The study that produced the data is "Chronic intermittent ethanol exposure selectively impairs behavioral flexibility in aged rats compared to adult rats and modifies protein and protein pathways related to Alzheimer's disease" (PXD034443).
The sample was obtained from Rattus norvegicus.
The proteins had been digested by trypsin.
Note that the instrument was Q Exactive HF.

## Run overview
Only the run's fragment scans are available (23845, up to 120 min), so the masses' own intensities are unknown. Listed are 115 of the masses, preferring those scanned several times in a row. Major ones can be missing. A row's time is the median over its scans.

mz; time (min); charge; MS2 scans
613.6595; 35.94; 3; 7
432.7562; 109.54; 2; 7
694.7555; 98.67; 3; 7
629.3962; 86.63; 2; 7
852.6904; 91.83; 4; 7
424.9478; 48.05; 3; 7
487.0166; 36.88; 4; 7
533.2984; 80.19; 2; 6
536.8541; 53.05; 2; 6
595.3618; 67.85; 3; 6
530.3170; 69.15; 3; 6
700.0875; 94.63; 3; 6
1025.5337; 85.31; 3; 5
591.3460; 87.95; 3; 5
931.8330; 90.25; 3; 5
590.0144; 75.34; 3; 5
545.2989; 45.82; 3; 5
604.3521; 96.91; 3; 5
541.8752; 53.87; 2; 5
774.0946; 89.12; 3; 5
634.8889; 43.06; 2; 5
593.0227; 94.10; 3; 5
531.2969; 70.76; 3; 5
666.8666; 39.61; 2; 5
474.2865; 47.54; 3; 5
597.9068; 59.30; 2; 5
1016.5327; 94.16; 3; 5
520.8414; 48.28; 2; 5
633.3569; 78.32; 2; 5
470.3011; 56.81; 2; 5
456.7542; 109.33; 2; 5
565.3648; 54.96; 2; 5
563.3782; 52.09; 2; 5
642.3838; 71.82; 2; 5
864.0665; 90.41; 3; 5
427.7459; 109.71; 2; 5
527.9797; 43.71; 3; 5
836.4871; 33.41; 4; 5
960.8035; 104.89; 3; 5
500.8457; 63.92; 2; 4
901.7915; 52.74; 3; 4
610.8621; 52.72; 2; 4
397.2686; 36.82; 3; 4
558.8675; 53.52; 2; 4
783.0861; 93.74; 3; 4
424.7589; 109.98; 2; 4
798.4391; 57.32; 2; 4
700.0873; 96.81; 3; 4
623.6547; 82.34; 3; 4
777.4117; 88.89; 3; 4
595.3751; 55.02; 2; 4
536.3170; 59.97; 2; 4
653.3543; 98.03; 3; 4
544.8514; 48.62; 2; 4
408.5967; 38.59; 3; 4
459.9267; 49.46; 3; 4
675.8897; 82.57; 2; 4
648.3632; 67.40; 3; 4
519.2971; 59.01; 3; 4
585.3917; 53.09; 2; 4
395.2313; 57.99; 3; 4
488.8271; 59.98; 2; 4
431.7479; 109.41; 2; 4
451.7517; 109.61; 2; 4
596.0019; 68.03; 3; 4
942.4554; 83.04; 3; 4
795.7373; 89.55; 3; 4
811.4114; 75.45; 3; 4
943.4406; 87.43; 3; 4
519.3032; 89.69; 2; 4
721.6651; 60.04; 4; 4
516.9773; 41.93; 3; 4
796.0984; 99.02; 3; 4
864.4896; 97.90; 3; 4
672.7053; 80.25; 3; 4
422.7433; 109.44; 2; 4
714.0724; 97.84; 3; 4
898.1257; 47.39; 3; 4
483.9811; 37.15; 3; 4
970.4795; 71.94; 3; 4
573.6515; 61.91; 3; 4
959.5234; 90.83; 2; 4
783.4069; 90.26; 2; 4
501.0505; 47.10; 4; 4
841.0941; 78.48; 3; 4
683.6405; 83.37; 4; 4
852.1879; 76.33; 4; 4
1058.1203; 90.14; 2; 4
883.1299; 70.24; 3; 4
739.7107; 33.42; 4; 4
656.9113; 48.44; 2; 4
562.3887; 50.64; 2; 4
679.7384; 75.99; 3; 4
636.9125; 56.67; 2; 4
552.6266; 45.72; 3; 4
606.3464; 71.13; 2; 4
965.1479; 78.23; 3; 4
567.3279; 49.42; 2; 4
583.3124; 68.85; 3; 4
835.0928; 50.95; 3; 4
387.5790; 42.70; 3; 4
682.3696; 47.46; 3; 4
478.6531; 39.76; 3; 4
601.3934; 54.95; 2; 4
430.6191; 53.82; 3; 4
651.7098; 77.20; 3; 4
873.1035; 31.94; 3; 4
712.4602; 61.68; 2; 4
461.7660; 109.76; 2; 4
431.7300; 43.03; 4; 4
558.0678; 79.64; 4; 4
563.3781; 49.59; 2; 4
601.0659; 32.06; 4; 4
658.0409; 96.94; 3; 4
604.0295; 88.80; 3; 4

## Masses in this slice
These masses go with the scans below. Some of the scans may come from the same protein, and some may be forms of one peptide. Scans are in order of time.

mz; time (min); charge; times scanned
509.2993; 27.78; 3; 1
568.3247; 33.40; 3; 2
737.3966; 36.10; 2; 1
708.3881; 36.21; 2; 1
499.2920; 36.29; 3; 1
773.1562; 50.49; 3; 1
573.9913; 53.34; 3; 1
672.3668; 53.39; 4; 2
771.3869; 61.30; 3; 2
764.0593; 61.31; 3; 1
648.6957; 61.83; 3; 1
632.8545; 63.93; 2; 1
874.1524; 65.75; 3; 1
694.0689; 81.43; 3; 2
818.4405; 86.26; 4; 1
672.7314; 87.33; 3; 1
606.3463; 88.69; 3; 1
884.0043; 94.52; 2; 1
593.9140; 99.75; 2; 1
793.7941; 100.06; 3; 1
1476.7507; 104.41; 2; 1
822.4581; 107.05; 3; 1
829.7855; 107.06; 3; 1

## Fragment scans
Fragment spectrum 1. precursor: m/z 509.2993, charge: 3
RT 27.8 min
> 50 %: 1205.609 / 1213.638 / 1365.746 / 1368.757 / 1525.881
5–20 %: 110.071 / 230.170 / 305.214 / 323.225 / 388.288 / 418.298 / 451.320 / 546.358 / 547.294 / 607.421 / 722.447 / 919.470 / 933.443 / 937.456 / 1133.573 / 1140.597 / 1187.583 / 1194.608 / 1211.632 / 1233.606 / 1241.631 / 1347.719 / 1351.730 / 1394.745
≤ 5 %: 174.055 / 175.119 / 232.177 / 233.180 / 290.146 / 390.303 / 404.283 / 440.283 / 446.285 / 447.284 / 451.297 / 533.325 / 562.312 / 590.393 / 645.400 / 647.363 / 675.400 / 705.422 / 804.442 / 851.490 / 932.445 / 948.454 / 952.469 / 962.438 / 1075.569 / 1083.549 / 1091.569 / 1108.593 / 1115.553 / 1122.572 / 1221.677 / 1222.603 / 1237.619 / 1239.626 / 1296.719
Putative peptide: (+304.21)-LQEEK(+304.21)DR
Confidence: probable
Source protein: SH3 and multiple ankyrin repeat domains protein 3 (Shank3, Q9JLU4)
Fragment matches: 175.119 = y1 | 290.146 = y2 | 305.214 = cleaved tag | 390.303 = a1 | 418.298 = b1 | 546.358 = b2 | 675.400 = b3 | 705.422 = y3-NH3 | 722.447 = y3 | 804.442 = b4 | 851.490 = y4 | 1091.569 = y6-NH3 | 1108.593 = y6 | 1525.881 = precursor

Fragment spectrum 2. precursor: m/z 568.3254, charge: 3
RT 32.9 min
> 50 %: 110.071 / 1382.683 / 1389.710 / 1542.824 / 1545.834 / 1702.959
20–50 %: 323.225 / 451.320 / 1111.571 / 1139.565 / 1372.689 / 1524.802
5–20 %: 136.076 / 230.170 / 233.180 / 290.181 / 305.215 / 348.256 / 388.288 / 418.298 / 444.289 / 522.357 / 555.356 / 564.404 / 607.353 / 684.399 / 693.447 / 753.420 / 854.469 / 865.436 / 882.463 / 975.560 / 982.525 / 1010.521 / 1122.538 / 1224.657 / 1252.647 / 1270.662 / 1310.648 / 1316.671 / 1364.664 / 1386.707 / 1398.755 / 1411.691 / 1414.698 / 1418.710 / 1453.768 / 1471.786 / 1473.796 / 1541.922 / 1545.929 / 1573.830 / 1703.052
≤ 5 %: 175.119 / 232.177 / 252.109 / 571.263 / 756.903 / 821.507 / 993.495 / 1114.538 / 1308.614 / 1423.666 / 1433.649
Putative peptide: (+304.21)-RYEEQELK(+304.21)
Confidence: confident
Source protein: Zinc finger CCCH type containing 13 (Zc3h13, E9PSN4)
Fragment matches: 136.076 = Y immonium | 305.215 = cleaved tag | 451.320 = y1 | 564.404 = y2 | 607.353 = b2-NH3 | 693.447 = y3 | 753.420 = b3 | 821.507 = y4 | 854.469 = a4 | 865.436 = b4-NH3 | 882.463 = b4 | 982.525 = a5 | 993.495 = b5-NH3 | 1010.521 = b5 | 1111.571 = a6 | 1122.538 = b6-NH3 | 1139.565 = b6 | 1224.657 = a7 | 1252.647 = b7 | 1702.959 = precursor

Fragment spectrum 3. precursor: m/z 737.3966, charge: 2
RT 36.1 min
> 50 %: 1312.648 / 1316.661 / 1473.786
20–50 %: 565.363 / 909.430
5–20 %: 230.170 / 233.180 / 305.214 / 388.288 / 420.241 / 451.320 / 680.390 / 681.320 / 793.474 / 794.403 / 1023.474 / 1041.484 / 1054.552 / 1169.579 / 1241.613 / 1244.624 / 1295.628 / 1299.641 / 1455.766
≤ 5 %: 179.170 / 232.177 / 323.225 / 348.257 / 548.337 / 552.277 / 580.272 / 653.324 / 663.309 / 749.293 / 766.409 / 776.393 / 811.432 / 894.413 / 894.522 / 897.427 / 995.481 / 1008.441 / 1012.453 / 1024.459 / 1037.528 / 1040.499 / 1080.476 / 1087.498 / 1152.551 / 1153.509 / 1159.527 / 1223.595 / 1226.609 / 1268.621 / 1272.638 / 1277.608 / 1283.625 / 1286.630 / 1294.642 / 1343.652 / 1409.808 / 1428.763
Putative peptide: (+304.21)-DC(+57.02)TLDNK(+304.21)
Confidence: confident
Source protein: Protein-tyrosine kinase 2-beta (Ptk2b, P70600)
Fragment matches: 305.214 = cleaved tag | 420.241 = b1 | 451.320 = y1 | 548.337 = y2-NH3 | 552.277 = a2 | 565.363 = y2 | 580.272 = b2 | 653.324 = a3 | 663.309 = b3-H2O | 680.390 = y3 | 681.320 = b3 | 766.409 = a4 | 776.393 = b4-H2O | 793.474 = y4 | 794.403 = b4 | 894.522 = y5 | 909.430 = b5 | 995.481 = a6 | 1023.474 = b6 | 1037.528 = y6-NH3 | 1054.552 = y6 | 1473.786 = precursor

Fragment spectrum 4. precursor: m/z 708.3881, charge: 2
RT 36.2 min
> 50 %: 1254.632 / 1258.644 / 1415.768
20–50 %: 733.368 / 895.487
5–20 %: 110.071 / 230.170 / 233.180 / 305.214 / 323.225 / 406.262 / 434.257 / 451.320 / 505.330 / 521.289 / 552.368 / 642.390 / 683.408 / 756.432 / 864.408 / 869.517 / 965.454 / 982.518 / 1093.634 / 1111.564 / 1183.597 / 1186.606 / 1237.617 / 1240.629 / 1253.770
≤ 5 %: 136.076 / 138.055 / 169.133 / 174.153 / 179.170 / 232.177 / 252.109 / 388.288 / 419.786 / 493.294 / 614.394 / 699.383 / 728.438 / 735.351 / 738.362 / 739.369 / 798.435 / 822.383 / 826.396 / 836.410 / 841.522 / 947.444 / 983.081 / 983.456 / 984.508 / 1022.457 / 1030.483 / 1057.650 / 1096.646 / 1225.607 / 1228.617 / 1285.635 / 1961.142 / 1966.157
Putative peptide: (+304.21)-ESPDMTK(+304.21)
Confidence: confident
Source protein: Nucleolysin TIAR (Tial1, A0A9K3Y710)
Fragment matches: 305.214 = cleaved tag | 406.262 = a1 | 434.257 = b1 | 451.320 = y1 | 493.294 = a2 | 521.289 = b2 | 552.368 = y2 | 683.408 = y3 | 699.383 = precursor-H2O 2+ | 733.368 = b4 | 798.435 = y4 | 836.410 = a5 | 864.408 = b5 | 895.487 = y5 | 947.444 = b6-H2O | 965.454 = b6 | 982.518 = y6 | 1415.768 = precursor

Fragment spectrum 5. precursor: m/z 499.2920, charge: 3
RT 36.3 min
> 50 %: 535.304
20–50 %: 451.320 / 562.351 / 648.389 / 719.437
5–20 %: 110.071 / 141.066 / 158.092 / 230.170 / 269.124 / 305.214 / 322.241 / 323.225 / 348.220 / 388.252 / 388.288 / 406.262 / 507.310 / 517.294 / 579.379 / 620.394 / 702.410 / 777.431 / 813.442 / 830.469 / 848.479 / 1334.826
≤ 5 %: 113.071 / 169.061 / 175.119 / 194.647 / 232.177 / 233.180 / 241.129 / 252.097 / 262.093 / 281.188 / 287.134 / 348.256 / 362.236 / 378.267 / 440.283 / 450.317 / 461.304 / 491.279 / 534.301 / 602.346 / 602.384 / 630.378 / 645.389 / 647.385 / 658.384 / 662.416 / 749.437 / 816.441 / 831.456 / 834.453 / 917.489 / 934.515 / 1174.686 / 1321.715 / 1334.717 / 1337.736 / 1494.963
Putative peptide: (+304.21)-TEIEGT(-18.01)QK(+304.21)
Confidence: probable
Source protein: Protein-tyrosine kinase 2-beta (Ptk2b, P70600)
Fragment matches: 113.071 = internal GT(-18.01)-CO | 141.066 = internal GT(-18.01) | 269.124 = internal GT(-18.01)Q | 305.214 = cleaved tag | 378.267 = a1 | 406.262 = b1 | 451.320 = y1 | 507.310 = a2 | 517.294 = b2-H2O | 535.304 = b2 | 562.351 = y2-NH3 | 579.379 = y2 | 620.394 = a3 | 630.378 = b3-H2O | 645.389 = y3-NH3 | 648.389 = b3 | 662.416 = y3 | 702.410 = y4-NH3 | 719.437 = y4 | 749.437 = a4 | 777.431 = b4 | 816.441 = b5-H2O | 830.469 = y5-H2O | 831.456 = y5-NH3 | 834.453 = b5 | 848.479 = y5 | 917.489 = b6

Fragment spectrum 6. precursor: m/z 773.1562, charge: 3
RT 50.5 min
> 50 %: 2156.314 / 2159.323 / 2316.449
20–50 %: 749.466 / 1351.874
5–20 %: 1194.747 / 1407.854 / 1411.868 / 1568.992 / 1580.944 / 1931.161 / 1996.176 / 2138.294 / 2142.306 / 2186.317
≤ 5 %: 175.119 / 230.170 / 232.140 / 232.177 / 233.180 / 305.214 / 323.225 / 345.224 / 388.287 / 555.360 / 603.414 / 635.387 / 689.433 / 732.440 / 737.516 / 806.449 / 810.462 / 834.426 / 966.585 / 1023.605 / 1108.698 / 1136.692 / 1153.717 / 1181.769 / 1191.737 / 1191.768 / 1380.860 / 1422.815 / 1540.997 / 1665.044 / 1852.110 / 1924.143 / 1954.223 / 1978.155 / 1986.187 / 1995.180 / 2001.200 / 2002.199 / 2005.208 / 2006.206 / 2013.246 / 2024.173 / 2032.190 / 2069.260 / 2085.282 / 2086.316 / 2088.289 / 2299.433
Putative peptide: (+304.21)-K(+304.21)GGDGLK(+304.21)PPPIIGR
Confidence: confident
Source protein: Obg-like ATPase 1 (Ola1, A0JPJ7)
Fragment matches: 175.119 = y1 | 232.140 = y2 | 305.214 = cleaved tag | 345.224 = y3 | 555.360 = y5 | 603.414 = internal GLK(+304.21) | 635.387 = y6-NH3 | 732.440 = y7-NH3 | 737.516 = b1 | 749.466 = y7 | 966.585 = b4 | 1023.605 = b5 | 1108.698 = a6 | 1136.692 = b6 | 1181.769 = y8 | 1351.874 = y10 | 1540.997 = a7 | 1568.992 = b7 | 1580.944 = y13 | 2086.316 = b12

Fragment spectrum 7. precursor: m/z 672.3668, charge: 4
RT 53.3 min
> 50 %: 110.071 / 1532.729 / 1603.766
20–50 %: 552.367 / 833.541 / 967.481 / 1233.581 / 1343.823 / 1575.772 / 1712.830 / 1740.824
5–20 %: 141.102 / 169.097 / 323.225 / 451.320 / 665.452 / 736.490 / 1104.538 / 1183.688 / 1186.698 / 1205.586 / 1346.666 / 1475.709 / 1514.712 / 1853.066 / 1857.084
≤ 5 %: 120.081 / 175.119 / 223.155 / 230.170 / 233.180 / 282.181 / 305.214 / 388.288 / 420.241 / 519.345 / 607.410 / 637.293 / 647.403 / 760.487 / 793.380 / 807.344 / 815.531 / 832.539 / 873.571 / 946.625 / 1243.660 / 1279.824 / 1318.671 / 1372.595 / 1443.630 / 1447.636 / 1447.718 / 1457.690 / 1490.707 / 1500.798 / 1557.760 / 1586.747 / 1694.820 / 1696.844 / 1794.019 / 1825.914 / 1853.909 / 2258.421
Putative peptide: (+304.21)-DRFEDHEIEGAHLPALTK(+304.21)
Confidence: confident
Source protein: SH3 and multiple ankyrin repeat domains protein 3 (Shank3, Q9JLU4)
Fragment matches: 110.071 = H immonium | 120.081 = F immonium | 141.102 = internal PA-CO | 169.097 = internal PA | 282.181 = internal LPA | 305.214 = cleaved tag | 420.241 = b1 | 451.320 = y1 | 552.367 = y2 | 665.452 = y3 | 736.490 = y4 | 793.380 = b11-H2O 2+ | 815.531 = y5-H2O | 833.541 = y5 | 946.625 = y6 | 967.481 = b5 | 1104.538 = b6 | 1205.586 = a7 | 1233.581 = b7 | 1318.671 = a8 | 1346.666 = b8 | 1447.718 = a9 | 1457.690 = b9-H2O | 1475.709 = b9 | 1514.712 = b10-H2O | 1532.729 = b10 | 1575.772 = a11 | 1586.747 = b11-NH3 | 1603.766 = b11 | 1712.830 = a12 | 1740.824 = b12 | 1825.914 = a13 | 1853.909 = b13

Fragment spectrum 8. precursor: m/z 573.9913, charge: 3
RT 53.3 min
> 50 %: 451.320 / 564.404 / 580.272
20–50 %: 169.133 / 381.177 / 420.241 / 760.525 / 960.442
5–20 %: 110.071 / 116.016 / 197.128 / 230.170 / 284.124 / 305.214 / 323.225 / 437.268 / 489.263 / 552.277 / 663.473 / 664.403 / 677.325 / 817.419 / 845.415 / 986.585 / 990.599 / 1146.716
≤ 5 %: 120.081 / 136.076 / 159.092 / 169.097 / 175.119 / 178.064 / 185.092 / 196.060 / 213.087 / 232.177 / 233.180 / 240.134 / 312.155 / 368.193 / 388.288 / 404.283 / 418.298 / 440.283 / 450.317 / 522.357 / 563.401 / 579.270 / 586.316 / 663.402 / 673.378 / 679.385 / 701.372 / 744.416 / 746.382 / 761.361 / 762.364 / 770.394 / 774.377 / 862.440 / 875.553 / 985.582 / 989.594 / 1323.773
Putative peptide: (+304.21)-DC(+57.02)PPADPVIK(+304.21)
Confidence: confident
Source protein: Glutathione S-transferase theta-1 (Gstt1, Q01579)
Fragment matches: 169.097 = internal PA | 169.133 = internal PV-CO | 185.092 = internal DP-CO | 197.128 = internal PV | 213.087 = internal DP | 284.124 = internal PAD | 305.214 = cleaved tag | 312.155 = internal DPV | 381.177 = internal PPAD | 420.241 = b1 | 451.320 = y1 | 552.277 = a2 | 564.404 = y2 | 580.272 = b2 | 663.473 = y3 | 677.325 = b3 | 746.382 = a4 | 760.525 = y4 | 774.377 = b4 | 817.419 = a5 | 845.415 = b5 | 875.553 = y5 | 960.442 = b6

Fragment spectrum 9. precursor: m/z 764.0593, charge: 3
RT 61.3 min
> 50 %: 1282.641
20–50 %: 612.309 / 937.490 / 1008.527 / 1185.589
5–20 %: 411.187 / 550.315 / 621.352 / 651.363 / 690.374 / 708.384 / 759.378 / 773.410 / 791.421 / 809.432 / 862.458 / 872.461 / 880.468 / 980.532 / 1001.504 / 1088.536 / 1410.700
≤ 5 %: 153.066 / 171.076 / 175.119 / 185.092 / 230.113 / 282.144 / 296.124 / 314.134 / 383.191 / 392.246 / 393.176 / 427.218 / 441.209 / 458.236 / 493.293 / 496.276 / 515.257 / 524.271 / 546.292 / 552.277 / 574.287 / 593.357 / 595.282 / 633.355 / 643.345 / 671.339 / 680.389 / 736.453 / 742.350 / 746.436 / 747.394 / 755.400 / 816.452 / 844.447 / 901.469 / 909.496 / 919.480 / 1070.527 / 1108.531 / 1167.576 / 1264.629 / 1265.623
Putative peptide: (+304.21)-STGASTAGAPPSELFPGPGER
Confidence: confident
Source protein: SRC kinase signaling inhibitor 1 (Srcin1, Q9QXY2)
Fragment matches: 175.119 = y1 | 185.092 = internal PS | 230.113 = internal TGA | 282.144 = internal PPS | 296.124 = internal PSE-H2O | 314.134 = internal PSE | 392.246 = b1 | 411.187 = internal PPSE | 427.218 = internal PSEL | 441.209 = y4-NH3 | 458.236 = y4 | 493.293 = b2 | 515.257 = y5 | 524.271 = internal PPSEL | 550.315 = b3 | 574.287 = internal PSELF | 593.357 = a4 | 595.282 = y6-NH3 | 612.309 = y6 | 621.352 = b4 | 671.339 = internal PPSELF | 680.389 = a5 | 690.374 = b5-H2O | 708.384 = b5 | 742.350 = y7-NH3 | 759.378 = y7 | 791.421 = b6-H2O | 809.432 = b6 | 862.458 = b7-H2O | 872.461 = y8 | 880.468 = b7 | 909.496 = a8 | 919.480 = b8-H2O | 937.490 = b8 | 980.532 = a9 | 1001.504 = y9 | 1008.527 = b9 | 1070.527 = y10-H2O | 1088.536 = y10 | 1167.576 = y11-H2O | 1185.589 = y11 | 1264.629 = y12-H2O | 1265.623 = y12-NH3 | 1282.641 = y12 | 1410.700 = y14

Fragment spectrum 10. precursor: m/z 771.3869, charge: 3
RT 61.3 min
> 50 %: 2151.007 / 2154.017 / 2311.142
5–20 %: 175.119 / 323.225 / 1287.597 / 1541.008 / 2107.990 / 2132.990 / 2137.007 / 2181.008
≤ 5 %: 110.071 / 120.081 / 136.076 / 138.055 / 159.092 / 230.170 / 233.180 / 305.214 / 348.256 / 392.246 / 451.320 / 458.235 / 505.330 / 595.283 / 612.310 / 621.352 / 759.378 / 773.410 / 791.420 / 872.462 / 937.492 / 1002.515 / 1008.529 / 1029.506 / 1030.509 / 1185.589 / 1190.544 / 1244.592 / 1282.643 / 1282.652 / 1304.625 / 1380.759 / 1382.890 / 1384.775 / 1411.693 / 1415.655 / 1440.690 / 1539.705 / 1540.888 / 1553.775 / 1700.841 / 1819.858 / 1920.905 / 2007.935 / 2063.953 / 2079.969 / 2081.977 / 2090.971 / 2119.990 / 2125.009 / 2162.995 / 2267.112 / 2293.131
Putative peptide: (+304.21)-STGASTAGAPPSELFPGPGER with a sodium ion in place of a proton (+21.982 Da); the site is not settled
Confidence: possible
Source protein: SRC kinase signaling inhibitor 1 (Srcin1, Q9QXY2), if the peptide is right
Fragment matches: 120.081 = F immonium | 175.119 = y1 | 305.214 = cleaved tag | 392.246 = b1 | 458.235 = y4 | 595.283 = y6-NH3 | 612.310 = y6 | 621.352 = b4 | 759.378 = y7 | 791.420 = b6-H2O | 872.462 = y8 | 937.492 = b8 | 1008.529 = b9 | 1190.544 = y11-NH3 | 1287.597 = y12-NH3 | 1304.625 = y12 | 1415.655 = y14-NH3 | 1440.690 = b13 | 1553.775 = b14 | 1700.841 = b15 | 1819.858 = y19 | 1920.905 = y20

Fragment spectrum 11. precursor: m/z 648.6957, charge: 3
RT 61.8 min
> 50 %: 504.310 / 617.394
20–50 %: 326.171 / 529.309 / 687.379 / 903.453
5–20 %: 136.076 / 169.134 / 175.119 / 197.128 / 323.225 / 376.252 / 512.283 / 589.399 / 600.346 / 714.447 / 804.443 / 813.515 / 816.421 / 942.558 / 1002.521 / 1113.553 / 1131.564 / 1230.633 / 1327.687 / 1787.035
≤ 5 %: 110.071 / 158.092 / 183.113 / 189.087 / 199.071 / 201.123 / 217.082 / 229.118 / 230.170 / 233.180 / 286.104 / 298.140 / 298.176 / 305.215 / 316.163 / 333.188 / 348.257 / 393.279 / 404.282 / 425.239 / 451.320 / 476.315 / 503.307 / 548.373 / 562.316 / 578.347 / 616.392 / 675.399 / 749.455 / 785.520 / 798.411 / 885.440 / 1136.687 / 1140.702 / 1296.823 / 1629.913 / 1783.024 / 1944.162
Putative peptide: (+304.21)-AQIPVEVSESAPVGTR
Confidence: confident
Source protein: Protocadherin-8 (Pcdh8, D3ZE55)
Fragment matches: 158.092 = y1-NH3 | 169.134 = internal PV-CO | 175.119 = y1 | 189.087 = internal SE-CO | 197.128 = internal PV | 199.071 = internal SE-H2O | 201.123 = internal VE-CO | 217.082 = internal SE | 229.118 = internal VE | 305.215 = cleaved tag | 316.163 = y3-NH3 | 326.171 = internal PVE | 333.188 = y3 | 348.257 = a1 | 376.252 = b1 | 425.239 = internal PVEV | 476.315 = a2 | 504.310 = b2 | 512.283 = y5-NH3 | 529.309 = y5 | 589.399 = a3 | 600.346 = y6 | 617.394 = b3 | 687.379 = y7 | 714.447 = b4 | 785.520 = a5 | 798.411 = y8-H2O | 813.515 = b5 | 816.421 = y8 | 885.440 = y9-H2O | 903.453 = y9 | 942.558 = b6 | 1002.521 = y10 | 1113.553 = y11-H2O | 1131.564 = y11 | 1230.633 = y12 | 1327.687 = y13

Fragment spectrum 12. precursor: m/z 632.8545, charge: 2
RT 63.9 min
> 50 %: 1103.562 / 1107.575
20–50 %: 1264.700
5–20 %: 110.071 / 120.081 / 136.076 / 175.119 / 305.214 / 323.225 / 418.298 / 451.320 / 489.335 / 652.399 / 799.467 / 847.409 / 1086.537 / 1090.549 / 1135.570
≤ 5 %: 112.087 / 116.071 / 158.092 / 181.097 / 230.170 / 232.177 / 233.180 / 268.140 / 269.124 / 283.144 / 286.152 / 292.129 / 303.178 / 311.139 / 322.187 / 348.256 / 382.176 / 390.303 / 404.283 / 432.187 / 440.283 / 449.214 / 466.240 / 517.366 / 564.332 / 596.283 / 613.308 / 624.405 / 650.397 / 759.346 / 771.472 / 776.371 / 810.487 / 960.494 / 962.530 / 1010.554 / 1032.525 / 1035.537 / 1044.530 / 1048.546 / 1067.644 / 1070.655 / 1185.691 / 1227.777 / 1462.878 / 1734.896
Putative peptide: (+304.21)-LAYFYQR
Confidence: confident
Source protein: Signal recognition particle subunit SRP54 (Srp54, Q6AYB5)
Fragment matches: 112.087 = R-NH3 immonium | 120.081 = F immonium | 136.076 = Y immonium | 158.092 = y1-NH3 | 175.119 = y1 | 286.152 = y2-NH3 | 303.178 = y2 | 305.214 = cleaved tag | 382.176 = internal AYF | 390.303 = a1 | 418.298 = b1 | 449.214 = y3-NH3 | 466.240 = y3 | 489.335 = b2 | 596.283 = y4-NH3 | 613.308 = y4 | 624.405 = a3 | 652.399 = b3 | 759.346 = y5-NH3 | 771.472 = a4 | 776.371 = y5 | 799.467 = b4 | 847.409 = y6 | 962.530 = b5 | 1264.700 = precursor

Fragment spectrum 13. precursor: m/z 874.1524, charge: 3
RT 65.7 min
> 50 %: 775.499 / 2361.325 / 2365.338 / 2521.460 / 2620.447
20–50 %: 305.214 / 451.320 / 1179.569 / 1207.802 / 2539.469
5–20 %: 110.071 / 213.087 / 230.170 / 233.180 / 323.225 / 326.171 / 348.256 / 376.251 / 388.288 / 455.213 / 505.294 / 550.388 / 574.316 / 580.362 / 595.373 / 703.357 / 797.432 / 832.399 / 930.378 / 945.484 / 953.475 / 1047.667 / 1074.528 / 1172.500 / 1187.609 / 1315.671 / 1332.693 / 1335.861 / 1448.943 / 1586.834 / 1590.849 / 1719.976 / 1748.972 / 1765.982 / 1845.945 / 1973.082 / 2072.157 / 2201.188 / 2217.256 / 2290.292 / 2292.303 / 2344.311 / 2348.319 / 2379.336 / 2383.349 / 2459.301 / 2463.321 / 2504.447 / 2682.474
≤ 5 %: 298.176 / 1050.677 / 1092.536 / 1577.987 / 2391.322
Putative peptide: (+304.21)-AES(+79.97)EELEIQK(+304.21)PQVK(+304.21)
Confidence: confident
Source protein: SRC kinase signaling inhibitor 1 (Srcin1, Q9QXY2)
Fragment matches: 305.214 = cleaved tag | 348.256 = a1 | 376.251 = b1 | 451.320 = y1 | 505.294 = b2 | 550.388 = y2 | 574.316 = b3-H3PO4 | 703.357 = b4-H3PO4 | 775.499 = y4 | 832.399 = b5-H3PO4 | 930.378 = b5 | 945.484 = b6-H3PO4 | 1074.528 = b7-H3PO4 | 1172.500 = b7 | 1187.609 = b8-H3PO4 | 1207.802 = y5 | 1315.671 = b9-H3PO4 | 1335.861 = y6 | 1448.943 = y7 | 1577.987 = y8 | 1845.945 = b10 | 1973.082 = b12-H3PO4 | 2072.157 = b13-H3PO4 | 2620.447 = precursor

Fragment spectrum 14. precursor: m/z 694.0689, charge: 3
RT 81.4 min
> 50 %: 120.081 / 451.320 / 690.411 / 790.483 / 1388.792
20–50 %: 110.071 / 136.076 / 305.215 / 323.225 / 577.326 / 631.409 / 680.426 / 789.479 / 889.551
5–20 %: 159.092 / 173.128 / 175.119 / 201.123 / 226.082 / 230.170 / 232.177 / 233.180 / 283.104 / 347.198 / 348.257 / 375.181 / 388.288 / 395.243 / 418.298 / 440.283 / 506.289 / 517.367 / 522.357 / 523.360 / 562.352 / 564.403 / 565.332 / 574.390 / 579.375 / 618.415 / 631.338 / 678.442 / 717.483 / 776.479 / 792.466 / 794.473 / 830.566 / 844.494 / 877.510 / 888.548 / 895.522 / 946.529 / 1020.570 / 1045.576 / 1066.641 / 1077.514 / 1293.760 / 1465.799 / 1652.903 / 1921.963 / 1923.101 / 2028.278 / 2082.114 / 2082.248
Putative peptide: (+304.21)-NSALVVFTTYTQK(+304.21)
Confidence: confident
Source protein: Sad1 and UNC84 domain containing 1 (Get4, A0A8I6A965)
Fragment matches: 120.081 = F immonium | 136.076 = Y immonium | 305.215 = cleaved tag | 451.320 = y1 | 506.289 = b2 | 562.352 = y2-NH3 | 577.326 = b3 | 579.375 = y2 | 680.426 = y3 | 690.411 = b4 | 789.479 = b5 | 888.548 = b6 | 1045.576 = y6

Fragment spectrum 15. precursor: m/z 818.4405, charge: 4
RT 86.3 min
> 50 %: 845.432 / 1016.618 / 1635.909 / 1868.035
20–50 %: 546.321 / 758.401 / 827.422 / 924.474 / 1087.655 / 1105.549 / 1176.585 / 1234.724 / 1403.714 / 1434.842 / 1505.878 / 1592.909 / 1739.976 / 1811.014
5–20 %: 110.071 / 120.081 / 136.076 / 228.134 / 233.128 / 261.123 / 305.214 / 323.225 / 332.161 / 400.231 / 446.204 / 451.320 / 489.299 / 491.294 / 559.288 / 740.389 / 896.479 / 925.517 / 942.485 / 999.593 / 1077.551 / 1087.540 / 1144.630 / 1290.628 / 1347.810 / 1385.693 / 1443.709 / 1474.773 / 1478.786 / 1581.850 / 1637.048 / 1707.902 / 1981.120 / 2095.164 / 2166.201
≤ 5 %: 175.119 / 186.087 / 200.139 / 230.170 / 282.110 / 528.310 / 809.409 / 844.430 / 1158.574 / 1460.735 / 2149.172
Putative peptide: (+304.21)-PSGPDSPYANLGAFSASLFAPSK(+304.21)PQR
Confidence: confident
Source protein: SH3 and multiple ankyrin repeat domains protein 3 (Shank3, Q9JLU4)
Fragment matches: 120.081 = F immonium | 136.076 = Y immonium | 175.119 = y1 | 186.087 = internal AN | 200.139 = internal NL-CO | 228.134 = internal NL | 233.128 = internal PY-CO | 261.123 = internal PY | 305.214 = cleaved tag | 332.161 = internal PYA | 400.231 = y3 | 446.204 = internal PYAN | 489.299 = b2 | 528.310 = b3-H2O | 546.321 = b3 | 559.288 = internal PYANL | 740.389 = b5-H2O | 758.401 = b5 | 827.422 = b6-H2O | 845.432 = b6 | 924.474 = b7-H2O | 925.517 = y15-H2O 2+ | 942.485 = b7 | 999.593 = y6-NH3 | 1016.618 = y6 | 1077.551 = a8 | 1087.540 = b8-H2O | 1087.655 = y7 | 1105.549 = b8 | 1158.574 = b9-H2O | 1176.585 = b9 | 1234.724 = y8 | 1290.628 = b10 | 1347.810 = y9 | 1385.693 = b11-H2O | 1403.714 = b11 | 1434.842 = y10 | 1443.709 = b12-NH3 | 1460.735 = b12 | 1505.878 = y11 | 1592.909 = y12 | 1739.976 = y13 | 1811.014 = y14 | 1868.035 = y15 | 1981.120 = y16 | 2095.164 = y17 | 2149.172 = y18-NH3 | 2166.201 = y18

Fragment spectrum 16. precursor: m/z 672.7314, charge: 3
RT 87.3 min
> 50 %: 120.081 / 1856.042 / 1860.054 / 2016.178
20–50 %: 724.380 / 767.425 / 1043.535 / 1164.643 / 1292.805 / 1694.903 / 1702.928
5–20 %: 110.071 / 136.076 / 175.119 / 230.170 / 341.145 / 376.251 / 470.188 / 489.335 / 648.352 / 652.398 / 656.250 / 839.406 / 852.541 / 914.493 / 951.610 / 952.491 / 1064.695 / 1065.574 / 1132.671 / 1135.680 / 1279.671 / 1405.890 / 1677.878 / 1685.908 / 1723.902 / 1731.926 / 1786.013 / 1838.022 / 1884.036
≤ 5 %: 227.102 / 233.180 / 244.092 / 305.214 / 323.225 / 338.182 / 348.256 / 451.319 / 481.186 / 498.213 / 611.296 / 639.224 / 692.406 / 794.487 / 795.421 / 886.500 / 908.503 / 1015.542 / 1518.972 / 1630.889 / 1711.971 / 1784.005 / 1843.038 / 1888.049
Putative peptide: (+304.21)-K(+304.21)DVIIDLLC(+57.02)YR
Confidence: confident
Source protein: 2-oxoadipate dehydrogenase complex component E1 (Dhtkd1, Q4KLP0)
Fragment matches: 136.076 = Y immonium | 175.119 = y1 | 305.214 = cleaved tag | 338.182 = y2 | 481.186 = y3-NH3 | 498.213 = y3 | 611.296 = y4 | 724.380 = y5 | 839.406 = y6 | 852.541 = b2 | 951.610 = b3 | 952.491 = y7 | 1064.695 = b4 | 1065.574 = y8 | 1164.643 = y9 | 1279.671 = y10 | 1292.805 = b6 | 1405.890 = b7 | 1518.972 = b8 | 2016.178 = precursor

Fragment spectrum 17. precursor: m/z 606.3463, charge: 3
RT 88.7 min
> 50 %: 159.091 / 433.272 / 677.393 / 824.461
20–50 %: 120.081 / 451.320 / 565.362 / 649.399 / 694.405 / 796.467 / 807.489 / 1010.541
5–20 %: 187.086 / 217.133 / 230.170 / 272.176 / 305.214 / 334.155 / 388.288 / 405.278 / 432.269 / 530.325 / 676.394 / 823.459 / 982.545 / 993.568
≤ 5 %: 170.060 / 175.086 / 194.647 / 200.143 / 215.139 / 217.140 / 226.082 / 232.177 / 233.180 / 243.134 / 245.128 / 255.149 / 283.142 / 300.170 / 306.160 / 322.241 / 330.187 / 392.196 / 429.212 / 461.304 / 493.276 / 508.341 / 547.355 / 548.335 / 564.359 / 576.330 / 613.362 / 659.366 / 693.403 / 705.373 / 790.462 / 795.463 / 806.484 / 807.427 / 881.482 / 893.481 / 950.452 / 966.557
Putative peptide: (+304.21)-QPFFWLENK(+304.21)
Confidence: confident
Source protein: Protein-tyrosine kinase 2-beta (Ptk2b, P70600)
Fragment matches: 120.081 = F immonium | 159.091 = W immonium | 215.139 = internal LE-CO | 217.133 = internal PF-CO | 243.134 = internal LE | 245.128 = internal PF | 272.176 = internal WL-CO | 300.170 = internal WL | 305.214 = cleaved tag | 306.160 = internal FW-CO | 334.155 = internal FW | 392.196 = internal PFF | 405.278 = a1 | 429.212 = internal WLE | 433.272 = b1 | 451.320 = y1 | 530.325 = b2 | 547.355 = y2-H2O | 548.335 = y2-NH3 | 565.362 = y2 | 649.399 = a3 | 676.394 = y3-H2O | 677.393 = b3 | 694.405 = y3 | 790.462 = y4-NH3 | 796.467 = a4 | 807.489 = y4 | 824.461 = b4 | 982.545 = a5 | 993.568 = y5 | 1010.541 = b5

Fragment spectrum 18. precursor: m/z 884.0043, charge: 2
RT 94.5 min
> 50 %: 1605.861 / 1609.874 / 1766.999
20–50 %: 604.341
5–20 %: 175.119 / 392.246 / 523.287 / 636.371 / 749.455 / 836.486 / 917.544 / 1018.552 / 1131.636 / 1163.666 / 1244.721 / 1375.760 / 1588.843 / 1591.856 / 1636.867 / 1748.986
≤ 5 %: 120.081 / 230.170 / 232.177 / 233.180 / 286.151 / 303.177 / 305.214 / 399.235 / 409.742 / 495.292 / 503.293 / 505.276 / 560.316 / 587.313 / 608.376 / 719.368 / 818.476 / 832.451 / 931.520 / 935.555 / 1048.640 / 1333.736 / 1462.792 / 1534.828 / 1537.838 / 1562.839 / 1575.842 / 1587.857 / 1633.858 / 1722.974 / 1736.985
Putative peptide: (+304.21)-SMILSVLDTSLQR
Confidence: confident
Source protein: SH3 and multiple ankyrin repeat domains protein 3 (Shank3, Q9JLU4)
Fragment matches: 175.119 = y1 | 286.151 = y2-NH3 | 303.177 = y2 | 305.214 = cleaved tag | 392.246 = b1 | 399.235 = y3-NH3 | 495.292 = a2 | 503.293 = y4 | 505.276 = b2-H2O | 523.287 = b2 | 587.313 = y5-NH3 | 604.341 = y5 | 608.376 = a3 | 636.371 = b3 | 719.368 = y6 | 749.455 = b4 | 818.476 = b5-H2O | 832.451 = y7 | 836.486 = b5 | 917.544 = b6-H2O | 931.520 = y8 | 935.555 = b6 | 1018.552 = y9 | 1048.640 = b7 | 1131.636 = y10 | 1163.666 = b8 | 1244.721 = y11 | 1333.736 = b10-H2O | 1375.760 = y12 | 1766.999 = precursor

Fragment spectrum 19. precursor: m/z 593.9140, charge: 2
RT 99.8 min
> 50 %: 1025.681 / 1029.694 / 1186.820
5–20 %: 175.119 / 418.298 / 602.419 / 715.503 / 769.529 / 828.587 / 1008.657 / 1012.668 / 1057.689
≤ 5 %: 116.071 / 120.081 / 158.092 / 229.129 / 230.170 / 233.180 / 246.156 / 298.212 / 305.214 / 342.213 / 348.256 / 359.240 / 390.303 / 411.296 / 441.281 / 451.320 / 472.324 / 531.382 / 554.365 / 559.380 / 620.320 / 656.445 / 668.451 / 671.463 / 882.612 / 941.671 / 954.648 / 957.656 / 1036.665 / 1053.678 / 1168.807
Putative peptide: (+304.21)-LLALLLAR
Confidence: possible
Alternatives: (+304.21)-ILAILIAR (possible)
Mass alone cannot separate the I and L versions.
Source protein: A-kinase anchoring protein 17A (Akap17a, F1MAF2)
Fragment matches under the best match: 158.092 = y1-NH3 | 175.119 = y1 | 229.129 = y2-NH3 | 246.156 = y2 | 305.214 = cleaved tag | 342.213 = y3-NH3 | 359.240 = y3 | 390.303 = a1 | 418.298 = b1 | 472.324 = y4 | 531.382 = b2 | 602.419 = b3 | 656.445 = y6 | 715.503 = b4 | 769.529 = y7 | 828.587 = b5 | 941.671 = b6 | 1186.820 = precursor

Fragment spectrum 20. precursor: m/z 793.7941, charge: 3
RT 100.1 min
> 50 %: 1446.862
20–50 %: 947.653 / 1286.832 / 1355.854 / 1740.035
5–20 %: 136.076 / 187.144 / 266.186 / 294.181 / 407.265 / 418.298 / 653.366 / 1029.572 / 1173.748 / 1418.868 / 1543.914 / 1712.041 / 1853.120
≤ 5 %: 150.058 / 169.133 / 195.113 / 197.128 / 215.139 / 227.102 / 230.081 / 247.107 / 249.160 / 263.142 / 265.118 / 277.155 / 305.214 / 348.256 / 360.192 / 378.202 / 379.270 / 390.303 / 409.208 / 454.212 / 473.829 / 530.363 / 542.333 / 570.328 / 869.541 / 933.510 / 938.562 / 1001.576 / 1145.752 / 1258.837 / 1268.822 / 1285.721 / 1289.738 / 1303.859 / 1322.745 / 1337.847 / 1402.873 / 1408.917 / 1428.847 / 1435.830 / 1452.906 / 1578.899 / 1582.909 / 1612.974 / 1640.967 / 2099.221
Putative peptide: (+304.21)-LPK(+304.21)PELC(+57.02)PPVLYTLM
Confidence: confident
Source protein: Protein-tyrosine kinase 2-beta (Ptk2b, P70600)
Fragment matches: 136.076 = Y immonium | 150.058 = y1 | 169.133 = internal PV-CO | 187.144 = internal TL-CO | 195.113 = internal PP | 197.128 = internal PV | 215.139 = internal TL | 227.102 = internal PE | 247.107 = internal YT-H2O | 249.160 = internal LY-CO | 263.142 = y2 | 265.118 = internal YT | 277.155 = internal LY | 294.181 = internal PPV | 305.214 = cleaved tag | 360.192 = internal LYT-H2O | 378.202 = internal LYT | 390.303 = a1 | 407.265 = internal PPVL | 418.298 = b1 | 454.212 = internal C(+57.02)PPV | 530.363 = internal PK(+304.21) | 570.328 = internal PPVLY | 869.541 = internal PK(+304.21)PEL | 933.510 = y8 | 947.653 = b3 | 1029.572 = internal PK(+304.21)PELC(+57.02) | 1145.752 = a5 | 1173.748 = b5 | 1258.837 = a6 | 1268.822 = b6-H2O | 1286.832 = b6 | 1418.868 = a7 | 1428.847 = b7-H2O | 1446.862 = b7 | 1543.914 = b8 | 1612.974 = a9 | 1640.967 = b9 | 1712.041 = a10 | 1740.035 = b10 | 1853.120 = b11 | 2099.221 = b13-H2O

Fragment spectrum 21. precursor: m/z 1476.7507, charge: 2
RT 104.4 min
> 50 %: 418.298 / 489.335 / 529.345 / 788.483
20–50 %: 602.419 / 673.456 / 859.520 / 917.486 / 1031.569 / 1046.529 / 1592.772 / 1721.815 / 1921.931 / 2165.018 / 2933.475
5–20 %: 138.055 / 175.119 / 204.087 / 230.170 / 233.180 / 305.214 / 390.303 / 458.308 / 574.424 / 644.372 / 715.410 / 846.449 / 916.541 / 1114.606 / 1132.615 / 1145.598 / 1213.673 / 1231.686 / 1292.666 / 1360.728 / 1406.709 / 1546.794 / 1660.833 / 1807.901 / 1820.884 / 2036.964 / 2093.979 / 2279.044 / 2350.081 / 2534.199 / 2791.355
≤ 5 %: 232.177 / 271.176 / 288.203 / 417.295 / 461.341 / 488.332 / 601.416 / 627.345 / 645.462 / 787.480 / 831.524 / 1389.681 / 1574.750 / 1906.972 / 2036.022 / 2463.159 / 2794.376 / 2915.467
Putative peptide: (+304.21)-LALADAGDTVEDANFVEAMADAGILR
Confidence: confident
Source protein: Leucine--tRNA ligase, cytoplasmic (Lars1, Q5PPJ6)
Fragment matches: 175.119 = y1 | 271.176 = y2-NH3 | 288.203 = y2 | 305.214 = cleaved tag | 390.303 = a1 | 418.298 = b1 | 458.308 = y4 | 461.341 = a2 | 489.335 = b2 | 529.345 = y5 | 574.424 = a3 | 602.419 = b3 | 627.345 = y6-NH3 | 644.372 = y6 | 645.462 = a4 | 673.456 = b4 | 715.410 = y7 | 788.483 = b5 | 831.524 = a6 | 846.449 = y8 | 859.520 = b6 | 916.541 = b7 | 917.486 = y9 | 1031.569 = b8 | 1046.529 = y10 | 1114.606 = b9-H2O | 1132.615 = b9 | 1145.598 = y11 | 1213.673 = b10-H2O | 1231.686 = b10 | 1292.666 = y12 | 1360.728 = b11 | 1389.681 = y13-NH3 | 1406.709 = y13 | 1546.794 = b13 | 1574.750 = y15-H2O | 1592.772 = y15 | 1660.833 = b14 | 1721.815 = y16 | 1807.901 = b15 | 1820.884 = y17 | 1906.972 = b16 | 1921.931 = y18 | 2036.022 = b17 | 2036.964 = y19 | 2093.979 = y20 | 2165.018 = y21 | 2534.199 = b23-H2O

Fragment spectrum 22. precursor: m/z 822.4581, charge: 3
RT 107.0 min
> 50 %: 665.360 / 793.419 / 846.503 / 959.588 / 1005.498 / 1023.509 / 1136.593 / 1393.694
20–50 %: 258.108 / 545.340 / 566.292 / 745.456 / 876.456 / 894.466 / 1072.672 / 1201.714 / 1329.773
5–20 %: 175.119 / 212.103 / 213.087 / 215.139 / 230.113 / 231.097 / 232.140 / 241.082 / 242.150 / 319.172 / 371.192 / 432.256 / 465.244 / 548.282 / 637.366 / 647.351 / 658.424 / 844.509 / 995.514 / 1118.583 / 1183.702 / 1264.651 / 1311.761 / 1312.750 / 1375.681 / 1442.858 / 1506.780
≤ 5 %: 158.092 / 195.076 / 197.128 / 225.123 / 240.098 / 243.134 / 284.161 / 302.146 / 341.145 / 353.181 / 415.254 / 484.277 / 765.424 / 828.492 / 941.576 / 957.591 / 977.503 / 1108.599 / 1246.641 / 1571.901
Putative peptide: (+304.21)-C(+57.02)TVQTEIQEIITSILLSGR
Confidence: confident
Source protein: Protein-tyrosine kinase 2-beta (Ptk2b, P70600)
Fragment matches: 158.092 = y1-NH3 | 175.119 = y1 | 197.128 = internal IT-H2O | 212.103 = internal QT-H2O | 213.087 = internal TE-H2O | 215.139 = internal IT | 225.123 = internal EI-H2O | 230.113 = internal QT | 231.097 = internal TE | 232.140 = y2 | 240.098 = internal QE-H2O | 242.150 = internal IQ | 243.134 = internal EI | 258.108 = internal QE | 302.146 = y3-NH3 | 319.172 = y3 | 353.181 = internal EIQ-H2O | 371.192 = internal EIQ | 415.254 = internal IITS | 432.256 = y4 | 465.244 = b1 | 484.277 = internal IQEI | 545.340 = y5 | 548.282 = b2-H2O | 566.292 = b2 | 637.366 = a3 | 647.351 = b3-H2O | 658.424 = y6 | 665.360 = b3 | 745.456 = y7 | 765.424 = a4 | 793.419 = b4 | 828.492 = y8-H2O | 846.503 = y8 | 876.456 = b5-H2O | 894.466 = b5 | 941.576 = y9-H2O | 959.588 = y9 | 995.514 = a6 | 1005.498 = b6-H2O | 1023.509 = b6 | 1072.672 = y10 | 1108.599 = a7 | 1118.583 = b7-H2O | 1136.593 = b7 | 1183.702 = y11-H2O | 1201.714 = y11 | 1246.641 = b8-H2O | 1264.651 = b8 | 1311.761 = y12-H2O | 1312.750 = y12-NH3 | 1329.773 = y12 | 1375.681 = b9-H2O | 1393.694 = b9 | 1442.858 = y13 | 1506.780 = b10 | 1571.901 = y14

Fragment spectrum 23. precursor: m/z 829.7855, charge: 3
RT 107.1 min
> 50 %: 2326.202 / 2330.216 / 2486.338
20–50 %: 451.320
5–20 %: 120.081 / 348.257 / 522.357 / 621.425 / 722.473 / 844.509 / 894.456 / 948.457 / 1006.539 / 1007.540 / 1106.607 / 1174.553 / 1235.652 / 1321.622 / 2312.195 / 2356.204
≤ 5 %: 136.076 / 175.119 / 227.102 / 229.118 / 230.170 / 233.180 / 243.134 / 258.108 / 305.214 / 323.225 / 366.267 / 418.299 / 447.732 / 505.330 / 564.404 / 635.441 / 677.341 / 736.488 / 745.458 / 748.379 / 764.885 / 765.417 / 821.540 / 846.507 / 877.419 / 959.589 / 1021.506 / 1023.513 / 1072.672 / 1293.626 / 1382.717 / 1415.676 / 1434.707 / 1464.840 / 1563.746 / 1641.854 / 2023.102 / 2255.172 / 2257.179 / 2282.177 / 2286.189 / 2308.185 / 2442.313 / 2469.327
Putative peptide: not identified

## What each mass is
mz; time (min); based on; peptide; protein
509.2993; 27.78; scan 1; (+304.21)-LQEEK(+304.21)DR; Shank3
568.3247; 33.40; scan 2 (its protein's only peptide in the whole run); (+304.21)-RYEEQELK(+304.21); Zc3h13 (rests on one peptide)
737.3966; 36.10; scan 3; (+304.21)-DC(+57.02)TLDNK(+304.21); Ptk2b
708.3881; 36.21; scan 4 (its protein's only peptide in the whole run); (+304.21)-ESPDMTK(+304.21); Tial1 (rests on one peptide)
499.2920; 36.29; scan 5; (+304.21)-TEIEGT(-18.01)QK(+304.21); Ptk2b
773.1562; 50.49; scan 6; (+304.21)-K(+304.21)GGDGLK(+304.21)PPPIIGR; Ola1
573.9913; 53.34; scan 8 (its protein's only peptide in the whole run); (+304.21)-DC(+57.02)PPADPVIK(+304.21); Gstt1 (rests on one peptide)
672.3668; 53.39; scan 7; (+304.21)-DRFEDHEIEGAHLPALTK(+304.21); Shank3
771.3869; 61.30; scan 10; (+304.21)-STGASTAGAPPSELFPGPGER and a sodium ion in place of a proton (+21.982 Da), position not fixed by the fragments (only a guess); Srcin1, if the peptide is right
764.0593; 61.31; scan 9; (+304.21)-STGASTAGAPPSELFPGPGER; Srcin1
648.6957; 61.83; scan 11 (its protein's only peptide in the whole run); (+304.21)-AQIPVEVSESAPVGTR; Pcdh8 (rests on one peptide)
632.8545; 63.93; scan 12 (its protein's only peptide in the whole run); (+304.21)-LAYFYQR; Srp54 (rests on one peptide)
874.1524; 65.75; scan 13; (+304.21)-AES(+79.97)EELEIQK(+304.21)PQVK(+304.21); Srcin1
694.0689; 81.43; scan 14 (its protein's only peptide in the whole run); (+304.21)-NSALVVFTTYTQK(+304.21); Get4 (rests on one peptide)
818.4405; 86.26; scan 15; (+304.21)-PSGPDSPYANLGAFSASLFAPSK(+304.21)PQR; Shank3
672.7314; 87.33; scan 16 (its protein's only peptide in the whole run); (+304.21)-K(+304.21)DVIIDLLC(+57.02)YR; Dhtkd1 (rests on one peptide)
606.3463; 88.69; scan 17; (+304.21)-QPFFWLENK(+304.21); Ptk2b
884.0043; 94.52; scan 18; (+304.21)-SMILSVLDTSLQR; Shank3
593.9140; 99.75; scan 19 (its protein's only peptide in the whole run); (+304.21)-LLALLLAR (I or L uncertain); Akap17a (rests on one peptide)
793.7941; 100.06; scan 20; (+304.21)-LPK(+304.21)PELC(+57.02)PPVLYTLM; Ptk2b
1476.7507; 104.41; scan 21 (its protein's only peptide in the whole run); (+304.21)-LALADAGDTVEDANFVEAMADAGILR; Lars1 (rests on one peptide)
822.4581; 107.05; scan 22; (+304.21)-C(+57.02)TVQTEIQEIITSILLSGR; Ptk2b
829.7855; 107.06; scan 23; not assigned; -

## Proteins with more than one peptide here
- Scans 1, 7, 15 and 18: 4 peptides of SH3 and multiple ankyrin repeat domains protein 3 (Shank3, Q9JLU4). These scans cover residues 404-410, 924-949, 1195-1207 and 1696-1713 of its 1740 residues.
- Scans 3, 5, 17, 20 and 22: 5 peptides of Protein-tyrosine kinase 2-beta (Ptk2b, P70600). These scans cover residues 61-79, 462-468, 624-632, 644-658 and 937-944 of its 1009 residues.
- Scans 9 and 13: 2 peptides of SRC kinase signaling inhibitor 1 (Srcin1, Q9QXY2). These scans cover residues 563-583 and 1075-1088 of its 1197 residues. Scan 10 may belong here too.